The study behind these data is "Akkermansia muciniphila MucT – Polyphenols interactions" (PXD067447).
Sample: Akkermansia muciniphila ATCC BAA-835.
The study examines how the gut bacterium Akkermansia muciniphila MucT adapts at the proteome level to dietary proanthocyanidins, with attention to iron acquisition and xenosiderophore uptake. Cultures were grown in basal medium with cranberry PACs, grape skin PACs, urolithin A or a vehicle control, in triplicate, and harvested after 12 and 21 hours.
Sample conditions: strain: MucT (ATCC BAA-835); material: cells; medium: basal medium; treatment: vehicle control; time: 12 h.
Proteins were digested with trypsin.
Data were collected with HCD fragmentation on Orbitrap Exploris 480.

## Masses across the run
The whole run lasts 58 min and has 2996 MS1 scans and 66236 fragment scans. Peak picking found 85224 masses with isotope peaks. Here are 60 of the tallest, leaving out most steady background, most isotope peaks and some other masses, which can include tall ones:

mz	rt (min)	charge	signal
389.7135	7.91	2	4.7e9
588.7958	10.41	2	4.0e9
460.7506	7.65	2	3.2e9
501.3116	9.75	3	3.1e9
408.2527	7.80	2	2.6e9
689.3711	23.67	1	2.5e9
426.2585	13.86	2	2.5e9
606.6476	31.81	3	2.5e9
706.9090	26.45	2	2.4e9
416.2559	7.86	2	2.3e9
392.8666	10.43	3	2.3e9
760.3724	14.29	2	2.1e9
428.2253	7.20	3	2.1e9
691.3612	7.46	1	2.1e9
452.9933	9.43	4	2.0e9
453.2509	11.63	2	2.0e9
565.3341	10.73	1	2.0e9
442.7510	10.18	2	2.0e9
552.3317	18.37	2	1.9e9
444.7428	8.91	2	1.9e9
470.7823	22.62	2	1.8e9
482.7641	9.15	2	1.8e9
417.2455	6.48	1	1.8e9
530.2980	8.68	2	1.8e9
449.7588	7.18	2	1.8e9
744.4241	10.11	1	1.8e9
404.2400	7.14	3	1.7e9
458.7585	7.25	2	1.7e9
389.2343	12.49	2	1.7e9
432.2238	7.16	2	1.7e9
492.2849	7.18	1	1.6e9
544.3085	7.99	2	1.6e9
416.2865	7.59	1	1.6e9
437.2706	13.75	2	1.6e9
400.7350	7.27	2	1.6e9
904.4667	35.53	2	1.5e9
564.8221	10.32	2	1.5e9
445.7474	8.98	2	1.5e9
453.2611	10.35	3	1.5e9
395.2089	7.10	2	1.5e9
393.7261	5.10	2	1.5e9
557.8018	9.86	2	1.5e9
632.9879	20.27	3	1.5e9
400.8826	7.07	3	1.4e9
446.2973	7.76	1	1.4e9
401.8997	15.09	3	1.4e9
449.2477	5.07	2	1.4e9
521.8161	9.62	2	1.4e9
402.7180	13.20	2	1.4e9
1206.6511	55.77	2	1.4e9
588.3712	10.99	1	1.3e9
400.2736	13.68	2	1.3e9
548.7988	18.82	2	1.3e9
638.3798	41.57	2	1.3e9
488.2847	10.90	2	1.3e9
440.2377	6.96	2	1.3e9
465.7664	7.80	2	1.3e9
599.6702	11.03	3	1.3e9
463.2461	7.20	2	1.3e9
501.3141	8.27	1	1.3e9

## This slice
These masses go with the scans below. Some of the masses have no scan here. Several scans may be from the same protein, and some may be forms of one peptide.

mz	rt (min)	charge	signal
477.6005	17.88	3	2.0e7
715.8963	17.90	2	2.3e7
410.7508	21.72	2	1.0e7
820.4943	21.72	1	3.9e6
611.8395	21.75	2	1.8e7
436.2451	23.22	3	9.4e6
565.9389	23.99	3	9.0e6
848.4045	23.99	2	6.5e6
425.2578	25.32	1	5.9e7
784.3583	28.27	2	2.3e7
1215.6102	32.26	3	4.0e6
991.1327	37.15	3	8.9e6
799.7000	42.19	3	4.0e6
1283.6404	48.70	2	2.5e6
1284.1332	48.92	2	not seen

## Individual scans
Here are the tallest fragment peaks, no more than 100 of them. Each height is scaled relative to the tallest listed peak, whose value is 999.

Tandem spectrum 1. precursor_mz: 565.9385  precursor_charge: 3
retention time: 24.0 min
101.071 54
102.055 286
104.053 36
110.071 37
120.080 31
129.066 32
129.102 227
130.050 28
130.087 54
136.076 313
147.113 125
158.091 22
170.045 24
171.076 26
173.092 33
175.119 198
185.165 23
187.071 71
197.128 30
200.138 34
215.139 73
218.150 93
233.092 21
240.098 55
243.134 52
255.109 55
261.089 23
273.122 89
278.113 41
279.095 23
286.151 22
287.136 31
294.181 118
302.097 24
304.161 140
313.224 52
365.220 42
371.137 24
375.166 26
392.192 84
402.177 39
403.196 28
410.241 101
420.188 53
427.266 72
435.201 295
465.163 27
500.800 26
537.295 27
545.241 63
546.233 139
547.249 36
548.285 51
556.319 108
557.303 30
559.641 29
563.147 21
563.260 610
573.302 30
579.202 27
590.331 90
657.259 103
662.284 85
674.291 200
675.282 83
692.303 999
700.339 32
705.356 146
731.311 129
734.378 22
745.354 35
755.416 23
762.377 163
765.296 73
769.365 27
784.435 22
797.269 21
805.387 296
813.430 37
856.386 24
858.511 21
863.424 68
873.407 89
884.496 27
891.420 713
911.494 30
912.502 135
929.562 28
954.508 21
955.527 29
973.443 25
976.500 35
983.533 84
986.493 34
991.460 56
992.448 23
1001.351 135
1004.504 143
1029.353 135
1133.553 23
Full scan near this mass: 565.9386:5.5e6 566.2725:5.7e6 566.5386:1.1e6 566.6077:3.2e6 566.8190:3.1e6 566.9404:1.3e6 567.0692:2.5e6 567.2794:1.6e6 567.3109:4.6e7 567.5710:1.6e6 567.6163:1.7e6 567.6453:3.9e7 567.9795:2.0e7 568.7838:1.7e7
Interpretation: KALNYDGEIEQMER
Certainty: 0.99
Labelled peaks:
  175.119 y1+
  304.161 y2+
  435.201 y3+
  563.260 y4+
  692.303 y5+
  805.387 y6+
  403.196 y6++
  991.460 y8+
  200.138 b2+
  313.224 b3+
  427.266 b4+
  590.331 b5+
  705.356 b6+
  762.377 b7+
  891.420 b8+
  1004.504 b9+
  1133.553 b10+
  158.091 y1-NH3+
  286.151 y2-H2O+
  287.136 y2-NH3+
  546.233 y4-NH3+
  674.291 y5-H2O+
  675.282 y5-NH3+
  973.443 y8-H2O+
  410.241 b4-NH3+
  573.302 b5-NH3+
  745.354 b7-NH3+
  873.407 b8-H2O+
  986.493 b9-H2O+
  734.378 a7+
  863.424 a8+
  187.071 internal GE
  215.139 internal EI-CO
  243.134 internal EI
  261.089 internal ME
  278.113 internal NY
  279.095 internal YD
  302.097 internal DGE
  465.163 internal YDGE
  101.071 immonium Q
  102.055 immonium E
  104.053 immonium M
  136.076 immonium Y

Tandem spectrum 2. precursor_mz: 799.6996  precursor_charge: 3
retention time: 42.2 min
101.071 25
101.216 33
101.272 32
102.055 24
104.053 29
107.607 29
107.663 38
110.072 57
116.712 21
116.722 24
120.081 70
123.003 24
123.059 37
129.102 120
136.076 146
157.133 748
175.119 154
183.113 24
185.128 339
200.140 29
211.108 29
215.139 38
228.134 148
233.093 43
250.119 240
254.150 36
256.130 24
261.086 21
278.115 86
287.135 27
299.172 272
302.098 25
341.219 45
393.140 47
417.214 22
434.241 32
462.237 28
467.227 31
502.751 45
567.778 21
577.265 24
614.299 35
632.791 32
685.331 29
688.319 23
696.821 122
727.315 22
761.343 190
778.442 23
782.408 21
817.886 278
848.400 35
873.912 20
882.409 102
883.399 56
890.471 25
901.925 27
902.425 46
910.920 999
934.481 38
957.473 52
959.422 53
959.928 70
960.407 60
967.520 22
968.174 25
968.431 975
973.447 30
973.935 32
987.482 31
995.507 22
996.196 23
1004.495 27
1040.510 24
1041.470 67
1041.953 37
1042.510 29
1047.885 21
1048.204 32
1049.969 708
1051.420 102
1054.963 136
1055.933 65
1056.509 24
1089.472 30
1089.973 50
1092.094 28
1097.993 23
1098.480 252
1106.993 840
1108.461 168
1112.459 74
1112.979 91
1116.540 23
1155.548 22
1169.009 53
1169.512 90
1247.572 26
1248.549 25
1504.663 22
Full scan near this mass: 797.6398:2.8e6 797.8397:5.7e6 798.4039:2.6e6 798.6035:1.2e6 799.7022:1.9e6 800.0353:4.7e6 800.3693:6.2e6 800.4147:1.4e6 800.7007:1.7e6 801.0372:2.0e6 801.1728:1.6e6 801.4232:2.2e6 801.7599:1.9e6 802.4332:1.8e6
Interpretation: ALNYDGEIEQMERYAFYER
Certainty: 0.99
Labelled peaks:
  175.119 y1+
  467.227 y3+
  614.299 y4+
  685.331 y5+
  848.400 y6+
  1004.495 y7+
  502.751 y7++
  632.791 y9++
  696.821 y10++
  761.343 y11++
  817.886 y12++
  882.409 y13++
  910.920 y14++
  968.431 y15++
  1049.969 y16++
  1106.993 y17++
  185.128 b2+
  299.172 b3+
  462.237 b4+
  577.265 b5+
  287.135 y2-NH3+
  1504.663 y11-NH3+
  959.422 y15-H2O++
  959.928 y15-NH3++
  1098.480 y17-NH3++
  883.399 b15-H2O++
  157.133 a2+
  434.241 a4+
  200.140 internal LN-CO
  228.134 internal LN
  250.119 internal NY-CO
  278.115 internal NY
  302.098 internal DGE
  393.140 internal NYD
  101.071 immonium Q
  102.055 immonium E
  104.053 immonium M
  120.081 immonium F
  136.076 immonium Y

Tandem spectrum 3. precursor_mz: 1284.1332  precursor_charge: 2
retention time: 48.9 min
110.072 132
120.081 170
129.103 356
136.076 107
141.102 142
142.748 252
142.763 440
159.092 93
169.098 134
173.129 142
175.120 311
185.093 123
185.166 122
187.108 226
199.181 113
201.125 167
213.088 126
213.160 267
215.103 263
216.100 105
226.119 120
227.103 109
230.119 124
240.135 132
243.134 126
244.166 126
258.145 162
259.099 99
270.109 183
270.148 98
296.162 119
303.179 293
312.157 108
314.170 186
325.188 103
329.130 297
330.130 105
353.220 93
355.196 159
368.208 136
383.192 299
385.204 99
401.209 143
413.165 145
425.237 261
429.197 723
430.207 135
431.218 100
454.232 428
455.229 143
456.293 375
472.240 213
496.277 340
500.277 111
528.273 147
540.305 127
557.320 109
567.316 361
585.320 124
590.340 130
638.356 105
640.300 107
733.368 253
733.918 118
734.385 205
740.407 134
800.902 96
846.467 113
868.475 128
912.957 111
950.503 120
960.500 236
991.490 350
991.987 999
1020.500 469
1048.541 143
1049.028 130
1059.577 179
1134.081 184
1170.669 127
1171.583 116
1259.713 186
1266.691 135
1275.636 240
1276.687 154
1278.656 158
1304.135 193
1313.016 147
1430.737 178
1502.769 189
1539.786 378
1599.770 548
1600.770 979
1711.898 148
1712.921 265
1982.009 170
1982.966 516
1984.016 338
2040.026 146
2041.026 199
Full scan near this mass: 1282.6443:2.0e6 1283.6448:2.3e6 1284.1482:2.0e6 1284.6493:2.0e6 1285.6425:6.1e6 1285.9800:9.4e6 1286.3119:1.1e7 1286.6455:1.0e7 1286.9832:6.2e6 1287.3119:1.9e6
Interpretation: ELAASLPGDIPN(deam)EEAVNIANELMR
Certainty: 0.80
Labelled peaks:
  175.120 y1+
  733.368 y6+
  846.467 y7+
  960.500 y8+
  1059.577 y9+
  1600.770 y14+
  1982.966 y18+
  991.987 y18++
  1048.541 y19++
  243.134 b2+
  314.170 b3+
  385.204 b4+
  472.240 b5+
  585.320 b6+
  296.162 b3-H2O+
  454.232 b5-H2O+
  567.316 b6-H2O+
  1275.636 parent-NH3++
  270.109 internal PGD
  330.130 internal EEA
  355.196 internal SLPG
  383.192 internal LPGD
  429.197 internal EEAV

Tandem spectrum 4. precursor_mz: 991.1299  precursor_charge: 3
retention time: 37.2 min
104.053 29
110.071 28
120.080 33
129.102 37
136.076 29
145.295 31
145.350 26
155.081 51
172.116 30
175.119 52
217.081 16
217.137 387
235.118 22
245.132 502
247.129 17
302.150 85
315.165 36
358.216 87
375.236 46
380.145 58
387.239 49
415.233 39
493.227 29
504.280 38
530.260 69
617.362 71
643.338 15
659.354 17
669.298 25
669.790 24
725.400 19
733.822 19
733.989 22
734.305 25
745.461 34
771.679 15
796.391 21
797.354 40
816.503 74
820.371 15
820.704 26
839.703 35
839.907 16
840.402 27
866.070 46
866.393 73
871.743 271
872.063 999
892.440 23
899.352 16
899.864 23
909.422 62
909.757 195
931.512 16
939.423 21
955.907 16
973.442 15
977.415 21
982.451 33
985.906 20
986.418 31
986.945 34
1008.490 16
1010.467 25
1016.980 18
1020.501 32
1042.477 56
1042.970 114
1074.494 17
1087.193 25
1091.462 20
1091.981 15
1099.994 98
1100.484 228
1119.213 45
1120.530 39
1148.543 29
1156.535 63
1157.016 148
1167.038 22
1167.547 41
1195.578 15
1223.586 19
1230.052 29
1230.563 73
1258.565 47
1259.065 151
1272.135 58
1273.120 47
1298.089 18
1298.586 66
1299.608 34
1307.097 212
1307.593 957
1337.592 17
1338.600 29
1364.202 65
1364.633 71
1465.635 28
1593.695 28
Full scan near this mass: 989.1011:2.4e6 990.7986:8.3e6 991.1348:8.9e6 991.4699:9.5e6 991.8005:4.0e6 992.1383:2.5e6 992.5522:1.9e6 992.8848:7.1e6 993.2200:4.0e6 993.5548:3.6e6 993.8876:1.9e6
Interpretation: not identified

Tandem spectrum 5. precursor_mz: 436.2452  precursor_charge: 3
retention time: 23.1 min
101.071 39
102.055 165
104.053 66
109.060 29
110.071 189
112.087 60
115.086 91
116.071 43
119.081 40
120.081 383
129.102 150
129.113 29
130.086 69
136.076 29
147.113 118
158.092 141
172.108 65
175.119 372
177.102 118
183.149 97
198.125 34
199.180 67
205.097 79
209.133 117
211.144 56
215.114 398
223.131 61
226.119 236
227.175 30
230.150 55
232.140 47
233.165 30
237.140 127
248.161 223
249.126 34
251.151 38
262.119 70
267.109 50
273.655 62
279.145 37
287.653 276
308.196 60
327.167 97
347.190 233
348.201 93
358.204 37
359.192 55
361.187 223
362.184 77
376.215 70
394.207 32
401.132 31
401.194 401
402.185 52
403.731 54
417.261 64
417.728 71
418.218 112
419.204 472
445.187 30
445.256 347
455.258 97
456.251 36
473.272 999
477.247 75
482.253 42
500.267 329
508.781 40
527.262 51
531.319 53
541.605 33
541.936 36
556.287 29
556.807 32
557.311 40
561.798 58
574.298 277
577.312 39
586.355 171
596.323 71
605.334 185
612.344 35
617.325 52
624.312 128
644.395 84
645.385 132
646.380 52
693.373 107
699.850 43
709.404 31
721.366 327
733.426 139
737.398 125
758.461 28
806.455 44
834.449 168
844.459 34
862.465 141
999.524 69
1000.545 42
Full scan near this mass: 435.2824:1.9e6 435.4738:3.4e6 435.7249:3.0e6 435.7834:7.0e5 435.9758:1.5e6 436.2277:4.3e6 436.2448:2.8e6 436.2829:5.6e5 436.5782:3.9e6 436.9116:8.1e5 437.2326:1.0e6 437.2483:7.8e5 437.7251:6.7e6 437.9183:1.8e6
Interpretation: no peptide assigned

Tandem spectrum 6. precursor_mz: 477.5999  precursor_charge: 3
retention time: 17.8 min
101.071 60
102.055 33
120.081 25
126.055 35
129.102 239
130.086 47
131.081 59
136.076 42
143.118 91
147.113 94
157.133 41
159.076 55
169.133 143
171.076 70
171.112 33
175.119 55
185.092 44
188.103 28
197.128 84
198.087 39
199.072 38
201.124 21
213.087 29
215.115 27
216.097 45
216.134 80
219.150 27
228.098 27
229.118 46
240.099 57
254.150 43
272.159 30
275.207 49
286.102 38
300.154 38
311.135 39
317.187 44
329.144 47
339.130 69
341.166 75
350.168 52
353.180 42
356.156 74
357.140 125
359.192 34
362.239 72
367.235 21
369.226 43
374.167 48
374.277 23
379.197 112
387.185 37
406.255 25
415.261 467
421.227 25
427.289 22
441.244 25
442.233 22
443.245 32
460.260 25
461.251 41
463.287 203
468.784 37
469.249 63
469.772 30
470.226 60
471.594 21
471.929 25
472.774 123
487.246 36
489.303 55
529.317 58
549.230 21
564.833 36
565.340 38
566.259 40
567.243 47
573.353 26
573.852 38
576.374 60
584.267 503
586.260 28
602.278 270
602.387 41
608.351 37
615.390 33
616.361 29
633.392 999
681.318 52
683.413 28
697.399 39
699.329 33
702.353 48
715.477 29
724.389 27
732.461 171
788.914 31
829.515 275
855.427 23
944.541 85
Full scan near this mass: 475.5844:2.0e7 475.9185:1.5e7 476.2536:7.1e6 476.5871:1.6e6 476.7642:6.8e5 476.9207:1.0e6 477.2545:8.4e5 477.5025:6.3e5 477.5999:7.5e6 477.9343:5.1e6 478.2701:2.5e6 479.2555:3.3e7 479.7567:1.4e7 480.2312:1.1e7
Interpretation: QSSALDPVGITSKK
Certainty: 0.99
Labelled peaks:
  147.113 y1+
  275.207 y2+
  362.239 y3+
  463.287 y4+
  576.374 y5+
  633.392 y6+
  732.461 y7+
  829.515 y8+
  415.261 y8++
  944.541 y9+
  472.774 y9++
  529.317 y10++
  564.833 y11++
  608.351 y12++
  216.097 b2+
  374.167 b4+
  487.246 b5+
  602.278 b6+
  699.329 b7+
  855.427 b9+
  129.102 y1-H2O+
  130.086 y1-NH3+
  616.361 y6-NH3+
  406.255 y8-H2O++
  198.087 b2-H2O+
  199.072 b2-NH3+
  286.102 b3-NH3+
  356.156 b4-H2O+
  357.140 b4-NH3+
  470.226 b5-NH3+
  584.267 b6-H2O+
  681.318 b7-H2O+
  101.071 a1+
  188.103 a2+
  471.594 parent-H2O+++
  471.929 parent-NH3+++
  131.081 internal SA-CO
  143.118 internal GI-CO
  159.076 internal SA
  169.133 internal PV-CO
  171.112 internal GI
  185.092 internal DP-CO
  197.128 internal PV
  201.124 internal LD-CO
  213.087 internal DP
  216.134 internal SK
  229.118 internal LD
  254.150 internal PVG
  272.159 internal SAL
  300.154 internal ALD
  359.192 internal SSAL
  367.235 internal PVGI
  387.185 internal SALD
  565.340 y11++ isotope

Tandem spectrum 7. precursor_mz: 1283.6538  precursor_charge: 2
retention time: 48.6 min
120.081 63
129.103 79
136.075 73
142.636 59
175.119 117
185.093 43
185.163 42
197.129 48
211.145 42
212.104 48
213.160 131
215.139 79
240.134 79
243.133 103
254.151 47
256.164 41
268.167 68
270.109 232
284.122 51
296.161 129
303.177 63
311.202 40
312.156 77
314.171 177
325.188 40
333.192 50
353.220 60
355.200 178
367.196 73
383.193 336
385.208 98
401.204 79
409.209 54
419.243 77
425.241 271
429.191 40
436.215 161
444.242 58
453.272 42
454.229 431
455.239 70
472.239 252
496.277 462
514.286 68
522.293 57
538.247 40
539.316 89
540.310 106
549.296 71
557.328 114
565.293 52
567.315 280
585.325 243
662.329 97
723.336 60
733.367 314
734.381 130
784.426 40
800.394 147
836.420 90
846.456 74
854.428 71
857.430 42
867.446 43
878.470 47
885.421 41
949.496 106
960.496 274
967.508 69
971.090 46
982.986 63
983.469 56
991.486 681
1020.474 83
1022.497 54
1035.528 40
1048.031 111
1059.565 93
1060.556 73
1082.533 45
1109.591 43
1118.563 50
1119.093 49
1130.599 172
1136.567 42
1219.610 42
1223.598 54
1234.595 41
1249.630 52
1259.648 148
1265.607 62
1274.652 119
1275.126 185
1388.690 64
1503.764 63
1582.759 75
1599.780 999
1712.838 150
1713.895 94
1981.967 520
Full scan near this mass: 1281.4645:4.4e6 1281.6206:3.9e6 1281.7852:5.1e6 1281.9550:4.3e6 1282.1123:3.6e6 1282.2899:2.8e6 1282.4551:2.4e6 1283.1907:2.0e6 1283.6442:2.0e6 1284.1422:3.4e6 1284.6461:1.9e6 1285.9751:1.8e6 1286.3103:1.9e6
Interpretation: ELAASLPGDIPNEEAVNIANELMR
Certainty: 0.90
Labelled peaks:
  175.119 y1+
  419.243 y3+
  662.329 y5+
  733.367 y6+
  846.456 y7+
  960.496 y8+
  1059.565 y9+
  1130.599 y10+
  1259.648 y11+
  1388.690 y12+
  1599.780 y14+
  800.394 y14++
  1981.967 y18+
  991.486 y18++
  1048.031 y19++
  243.133 b2+
  314.171 b3+
  385.208 b4+
  472.239 b5+
  585.325 b6+
  854.428 b9+
  967.508 b10+
  1582.759 y14-NH3+
  982.986 y18-NH3++
  1082.533 y20-H2O++
  1118.563 y21-NH3++
  296.161 b3-H2O+
  367.196 b4-H2O+
  454.229 b5-H2O+
  567.315 b6-H2O+
  836.420 b9-H2O+
  949.496 b10-H2O+
  215.139 a2+
  444.242 a5+
  557.328 a6+
  1274.652 parent-H2O++
  1275.126 parent-NH3++
  211.145 internal LP
  212.104 internal PN
  256.164 internal LAA
  268.167 internal LPG
  270.109 internal PGD
  325.188 internal IPN
  355.200 internal SLPG
  383.193 internal LPGD

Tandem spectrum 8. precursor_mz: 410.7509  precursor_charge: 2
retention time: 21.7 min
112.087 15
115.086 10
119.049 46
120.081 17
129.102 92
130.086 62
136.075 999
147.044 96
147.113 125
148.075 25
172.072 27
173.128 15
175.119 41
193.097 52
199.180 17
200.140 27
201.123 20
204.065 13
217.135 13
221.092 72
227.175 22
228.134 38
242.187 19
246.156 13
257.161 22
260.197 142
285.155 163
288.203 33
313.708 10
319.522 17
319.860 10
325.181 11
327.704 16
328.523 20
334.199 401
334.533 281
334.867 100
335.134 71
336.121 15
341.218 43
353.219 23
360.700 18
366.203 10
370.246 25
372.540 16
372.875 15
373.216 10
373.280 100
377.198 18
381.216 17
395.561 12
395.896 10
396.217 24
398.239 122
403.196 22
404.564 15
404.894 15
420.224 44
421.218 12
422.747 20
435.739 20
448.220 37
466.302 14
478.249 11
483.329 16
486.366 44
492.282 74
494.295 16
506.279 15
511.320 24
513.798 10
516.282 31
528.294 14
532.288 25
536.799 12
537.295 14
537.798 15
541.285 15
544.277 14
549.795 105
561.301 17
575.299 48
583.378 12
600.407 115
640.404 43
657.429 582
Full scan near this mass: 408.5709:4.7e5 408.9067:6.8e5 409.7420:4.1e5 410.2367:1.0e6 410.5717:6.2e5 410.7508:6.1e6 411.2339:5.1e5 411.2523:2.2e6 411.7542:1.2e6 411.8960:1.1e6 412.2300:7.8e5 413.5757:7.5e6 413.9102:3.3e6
Interpretation: YGNIILK
Certainty: 0.99
Labelled peaks:
  147.113 y1+
  260.197 y2+
  373.280 y3+
  486.366 y4+
  600.407 y5+
  657.429 y6+
  221.092 b2+
  335.134 b3+
  448.220 b4+
  561.301 b5+
  129.102 y1-H2O+
  130.086 y1-NH3+
  242.187 y2-H2O+
  583.378 y5-NH3+
  640.404 y6-NH3+
  544.277 b5-NH3+
  193.097 a2+
  420.224 a4+
  172.072 internal GN
  199.180 internal II-CO
  200.140 internal NI-CO
  227.175 internal II
  228.134 internal NI
  285.155 internal GNI
  341.218 internal NII
  398.239 internal GNII
  136.075 immonium Y

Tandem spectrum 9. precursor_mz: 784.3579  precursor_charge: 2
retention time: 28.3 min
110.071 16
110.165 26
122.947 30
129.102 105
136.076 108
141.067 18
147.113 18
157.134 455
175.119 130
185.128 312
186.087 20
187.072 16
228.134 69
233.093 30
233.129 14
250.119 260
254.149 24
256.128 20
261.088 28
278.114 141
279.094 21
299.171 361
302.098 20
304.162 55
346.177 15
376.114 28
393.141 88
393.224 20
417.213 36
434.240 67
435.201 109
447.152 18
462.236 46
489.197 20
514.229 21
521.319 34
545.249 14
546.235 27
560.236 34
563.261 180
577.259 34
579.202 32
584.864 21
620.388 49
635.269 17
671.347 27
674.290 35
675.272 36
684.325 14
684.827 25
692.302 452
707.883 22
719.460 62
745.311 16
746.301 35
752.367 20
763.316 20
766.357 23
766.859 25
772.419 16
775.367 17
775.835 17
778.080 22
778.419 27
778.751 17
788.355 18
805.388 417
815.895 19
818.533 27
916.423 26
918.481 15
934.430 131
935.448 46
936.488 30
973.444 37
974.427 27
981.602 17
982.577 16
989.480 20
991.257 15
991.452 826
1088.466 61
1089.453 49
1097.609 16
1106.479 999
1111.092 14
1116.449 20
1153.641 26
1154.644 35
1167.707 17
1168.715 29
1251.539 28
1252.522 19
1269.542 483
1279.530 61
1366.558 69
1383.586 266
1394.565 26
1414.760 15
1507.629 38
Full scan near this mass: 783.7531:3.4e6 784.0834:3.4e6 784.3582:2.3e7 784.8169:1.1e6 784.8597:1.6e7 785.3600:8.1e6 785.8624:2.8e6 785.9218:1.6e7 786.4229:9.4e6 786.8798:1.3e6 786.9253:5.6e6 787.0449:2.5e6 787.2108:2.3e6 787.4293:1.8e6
Against scan 1, the neutral mass is about 128.09 Da lighter. The peaks in common include that scan's y1+, y2+, y3+, y4+, y5+, y6+ and y8+. Shifted by that mass: that scan's b3+ to 185.128 (b2+ here), b4+ to 299.171 (b3+ here), b5+ to 462.236 (b4+ here), b6+ to 577.259 (b5+ here).
Interpretation: ALNYDGEIEQMER
Certainty: 0.99
Labelled peaks:
  175.119 y1+
  304.162 y2+
  435.201 y3+
  563.261 y4+
  692.302 y5+
  805.388 y6+
  934.430 y7+
  991.452 y8+
  1106.479 y9+
  1269.542 y10+
  635.269 y10++
  1383.586 y11+
  185.128 b2+
  299.171 b3+
  462.236 b4+
  577.259 b5+
  545.249 y4-H2O+
  546.235 y4-NH3+
  674.290 y5-H2O+
  675.272 y5-NH3+
  788.355 y6-NH3+
  916.423 y7-H2O+
  973.444 y8-H2O+
  974.427 y8-NH3+
  1088.466 y9-H2O+
  1089.453 y9-NH3+
  1251.539 y10-H2O+
  1252.522 y10-NH3+
  1366.558 y11-NH3+
  560.236 b5-NH3+
  745.311 b7-H2O+
  746.301 b7-NH3+
  157.134 a2+
  434.240 a4+
  187.072 internal GE
  228.134 internal LN
  250.119 internal NY-CO
  261.088 internal ME
  278.114 internal NY
  302.098 internal DGE
  393.141 internal NYD
  136.076 immonium Y
Another precursor seems to contribute: KGSLEKYEPYGDYVVVKFAR (3+, m/z 783.42): y3+ 393.224, y4+ 521.319, y5+ 620.388, y6+ 719.460, y10+ 1153.641

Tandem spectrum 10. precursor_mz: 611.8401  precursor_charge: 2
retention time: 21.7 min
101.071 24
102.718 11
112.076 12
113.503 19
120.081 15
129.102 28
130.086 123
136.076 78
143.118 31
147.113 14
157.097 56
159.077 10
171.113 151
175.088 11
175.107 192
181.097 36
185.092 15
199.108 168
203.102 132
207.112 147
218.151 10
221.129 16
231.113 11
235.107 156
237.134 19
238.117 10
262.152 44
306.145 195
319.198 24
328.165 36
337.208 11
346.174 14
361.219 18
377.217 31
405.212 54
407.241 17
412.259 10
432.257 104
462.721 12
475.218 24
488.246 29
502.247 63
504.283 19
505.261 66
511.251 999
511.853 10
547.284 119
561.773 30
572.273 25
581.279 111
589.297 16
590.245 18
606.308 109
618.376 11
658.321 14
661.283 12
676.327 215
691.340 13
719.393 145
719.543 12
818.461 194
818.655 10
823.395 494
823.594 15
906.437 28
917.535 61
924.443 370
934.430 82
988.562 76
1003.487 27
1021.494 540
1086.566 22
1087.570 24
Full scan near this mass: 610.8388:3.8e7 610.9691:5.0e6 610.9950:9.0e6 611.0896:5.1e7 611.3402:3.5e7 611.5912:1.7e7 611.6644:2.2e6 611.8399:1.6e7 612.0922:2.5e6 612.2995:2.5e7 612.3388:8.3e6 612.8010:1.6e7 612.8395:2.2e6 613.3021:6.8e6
Interpretation: AYAVVITGETAK
Certainty: 0.99
Labelled peaks:
  147.113 y1+
  218.151 y2+
  319.198 y3+
  505.261 y5+
  606.308 y6+
  719.393 y7+
  818.461 y8+
  917.535 y9+
  988.562 y10+
  235.107 b2+
  306.145 b3+
  405.212 b4+
  504.283 b5+
  129.102 y1-H2O+
  130.086 y1-NH3+
  207.112 a2+
  377.217 a4+
  136.076 immonium Y
Another precursor seems to contribute: TTPTFEDAVSR (2+, m/z 612.30): b2+ 203.102, y2+ 262.152, y3+ 361.219, y4+ 432.257, y5+ 547.284, y6+ 676.327, y7+ 823.395, y8+ 924.443, y9+ 1021.494

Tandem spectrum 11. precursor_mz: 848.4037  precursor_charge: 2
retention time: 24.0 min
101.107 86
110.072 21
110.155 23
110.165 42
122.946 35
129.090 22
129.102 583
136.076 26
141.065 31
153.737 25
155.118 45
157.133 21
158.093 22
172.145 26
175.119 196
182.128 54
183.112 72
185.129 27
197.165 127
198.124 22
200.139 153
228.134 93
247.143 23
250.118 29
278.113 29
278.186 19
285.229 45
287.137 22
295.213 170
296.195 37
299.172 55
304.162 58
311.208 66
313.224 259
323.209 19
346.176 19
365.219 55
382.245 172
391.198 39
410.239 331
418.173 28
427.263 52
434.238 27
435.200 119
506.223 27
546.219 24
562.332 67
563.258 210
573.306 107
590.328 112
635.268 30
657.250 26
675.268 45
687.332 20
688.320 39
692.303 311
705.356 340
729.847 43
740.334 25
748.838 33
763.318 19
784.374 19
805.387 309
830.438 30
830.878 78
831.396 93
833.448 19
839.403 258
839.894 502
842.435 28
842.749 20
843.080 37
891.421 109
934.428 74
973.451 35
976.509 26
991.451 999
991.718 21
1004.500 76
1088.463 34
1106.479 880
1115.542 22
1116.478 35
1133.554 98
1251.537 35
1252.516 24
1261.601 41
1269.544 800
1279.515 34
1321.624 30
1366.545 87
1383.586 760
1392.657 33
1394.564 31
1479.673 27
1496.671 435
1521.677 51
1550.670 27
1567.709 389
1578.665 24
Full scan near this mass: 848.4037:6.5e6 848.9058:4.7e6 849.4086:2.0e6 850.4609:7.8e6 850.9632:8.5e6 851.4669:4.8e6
The same neutral mass as scan 1, in a different charge state and at about the same time. The peaks in common include scan 1's b10+, y1+, y2+, y3+, y4+, y5+, y6+ and y8+.
Interpretation: KALNYDGEIEQMER
Certainty: 0.99
Labelled peaks:
  175.119 y1+
  304.162 y2+
  435.200 y3+
  563.258 y4+
  692.303 y5+
  805.387 y6+
  934.428 y7+
  991.451 y8+
  1106.479 y9+
  1269.544 y10+
  635.268 y10++
  1383.586 y11+
  1496.671 y12+
  748.838 y12++
  1567.709 y13+
  200.139 b2+
  313.224 b3+
  427.263 b4+
  590.328 b5+
  705.356 b6+
  891.421 b8+
  1004.500 b9+
  1133.554 b10+
  1261.601 b11+
  1392.657 b12+
  1521.677 b13+
  158.093 y1-NH3+
  287.137 y2-NH3+
  418.173 y3-NH3+
  973.451 y8-H2O+
  1088.463 y9-H2O+
  1251.537 y10-H2O+
  1252.516 y10-NH3+
  1366.545 y11-NH3+
  1550.670 y13-NH3+
  182.128 b2-H2O+
  183.112 b2-NH3+
  295.213 b3-H2O+
  296.195 b3-NH3+
  410.239 b4-NH3+
  573.306 b5-NH3+
  1115.542 b10-H2O+
  101.107 a1+
  172.145 a2+
  285.229 a3+
  562.332 a5+
  976.509 a9+
  839.403 parent-H2O++
  839.894 parent-NH3++
  157.133 internal AL-CO
  185.129 internal AL
  228.134 internal LN
  250.118 internal NY-CO
  278.113 internal NY
  299.172 internal ALN
  391.198 internal LNY
  506.223 internal LNYD
  136.076 immonium Y

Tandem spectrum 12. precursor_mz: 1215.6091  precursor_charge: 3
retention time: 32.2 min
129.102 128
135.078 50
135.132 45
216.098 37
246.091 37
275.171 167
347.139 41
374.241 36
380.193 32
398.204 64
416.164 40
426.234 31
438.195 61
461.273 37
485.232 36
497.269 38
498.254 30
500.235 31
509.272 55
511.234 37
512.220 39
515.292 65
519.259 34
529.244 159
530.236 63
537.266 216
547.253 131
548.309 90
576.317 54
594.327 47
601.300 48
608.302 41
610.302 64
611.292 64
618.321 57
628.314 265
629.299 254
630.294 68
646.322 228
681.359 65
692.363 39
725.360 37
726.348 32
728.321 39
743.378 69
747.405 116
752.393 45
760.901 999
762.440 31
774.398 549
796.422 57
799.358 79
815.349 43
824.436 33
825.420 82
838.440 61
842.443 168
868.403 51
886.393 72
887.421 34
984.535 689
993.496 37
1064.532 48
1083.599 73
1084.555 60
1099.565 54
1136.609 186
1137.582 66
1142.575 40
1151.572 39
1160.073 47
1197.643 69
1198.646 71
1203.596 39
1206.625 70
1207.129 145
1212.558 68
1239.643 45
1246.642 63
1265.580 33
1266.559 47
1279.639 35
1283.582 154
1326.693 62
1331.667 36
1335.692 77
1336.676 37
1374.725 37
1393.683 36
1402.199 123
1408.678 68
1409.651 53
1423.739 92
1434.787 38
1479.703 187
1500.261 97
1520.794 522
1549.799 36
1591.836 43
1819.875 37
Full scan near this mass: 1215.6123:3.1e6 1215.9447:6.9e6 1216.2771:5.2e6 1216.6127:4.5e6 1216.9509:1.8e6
Interpretation: MNTSLVPVPNSVSPSGAASQEAPPENVPLPESSVKQ
Certainty: 0.99
Labelled peaks:
  275.171 y2+
  374.241 y3+
  461.273 y4+
  548.309 y5+
  774.398 y7+
  984.535 y9+
  1083.599 y10+
  1197.643 y11+
  1520.794 y14+
  760.901 y14++
  1591.836 y15+
  796.422 y15++
  1160.073 y23++
  1203.596 y24++
  1402.199 y28++
  1500.261 y30++
  1549.799 y31++
  246.091 b2+
  347.139 b3+
  547.253 b5+
  646.322 b6+
  743.378 b7+
  842.443 b8+
  1239.643 b12+
  1326.693 b13+
  1423.739 b14+
  752.393 y14-NH3++
  1151.572 y23-NH3++
  1393.683 y28-NH3++
  416.164 b4-H2O+
  529.244 b5-H2O+
  530.236 b5-NH3+
  628.314 b6-H2O+
  629.299 b6-NH3+
  725.360 b7-H2O+
  726.348 b7-NH3+
  824.436 b8-H2O+
  825.420 b8-NH3+
  519.259 a5+
  216.098 internal NT
  398.204 internal VPNS
  500.235 internal PESSV
  537.266 internal PPENV
  594.327 internal PVPNSV
  1198.646 y11+ isotope

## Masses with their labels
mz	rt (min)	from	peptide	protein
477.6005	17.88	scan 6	QSSALDPVGITSKK	Lipoprotein (B2ULZ8)
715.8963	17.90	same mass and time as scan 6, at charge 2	QSSALDPVGITSKK	Lipoprotein (B2ULZ8)
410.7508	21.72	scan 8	YGNIILK	RbsD or FucU transport (B2UPN2)
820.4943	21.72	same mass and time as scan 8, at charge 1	YGNIILK	RbsD or FucU transport (B2UPN2)
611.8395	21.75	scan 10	AYAVVITGETAK	RbsD or FucU transport (B2UPN2)
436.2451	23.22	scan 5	unassigned	-
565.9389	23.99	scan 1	KALNYDGEIEQMER	RbsD or FucU transport (B2UPN2)
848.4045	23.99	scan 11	KALNYDGEIEQMER	RbsD or FucU transport (B2UPN2)
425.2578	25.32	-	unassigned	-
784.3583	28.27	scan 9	ALNYDGEIEQMER	RbsD or FucU transport (B2UPN2)
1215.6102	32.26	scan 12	MNTSLVPVPNSVSPSGAASQEAPPENVPLPESSVKQ	Lipoprotein (B2ULZ8)
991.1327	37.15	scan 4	unassigned	-
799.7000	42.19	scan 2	ALNYDGEIEQMERYAFYER	RbsD or FucU transport (B2UPN2)
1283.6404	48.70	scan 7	ELAASLPGDIPNEEAVNIANELMR	Lipoprotein (B2URF7)
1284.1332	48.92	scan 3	ELAASLPGDIPN(deam)EEAVNIANELMR (uncertain)	Lipoprotein (B2URF7), if the peptide is right

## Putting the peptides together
- Scans 1, 2, 8, 9, 10 and 11: 5 peptides of RbsD or FucU transport (Amuc_2101, B2UPN2). These scans cover residues 91-110 and 114-132 of its 139 residues.
- Scans 6 and 12: 2 peptides of Lipoprotein (Amuc_1622, B2ULZ8). These scans cover residues 29-42 and 167-202 of its 202 residues.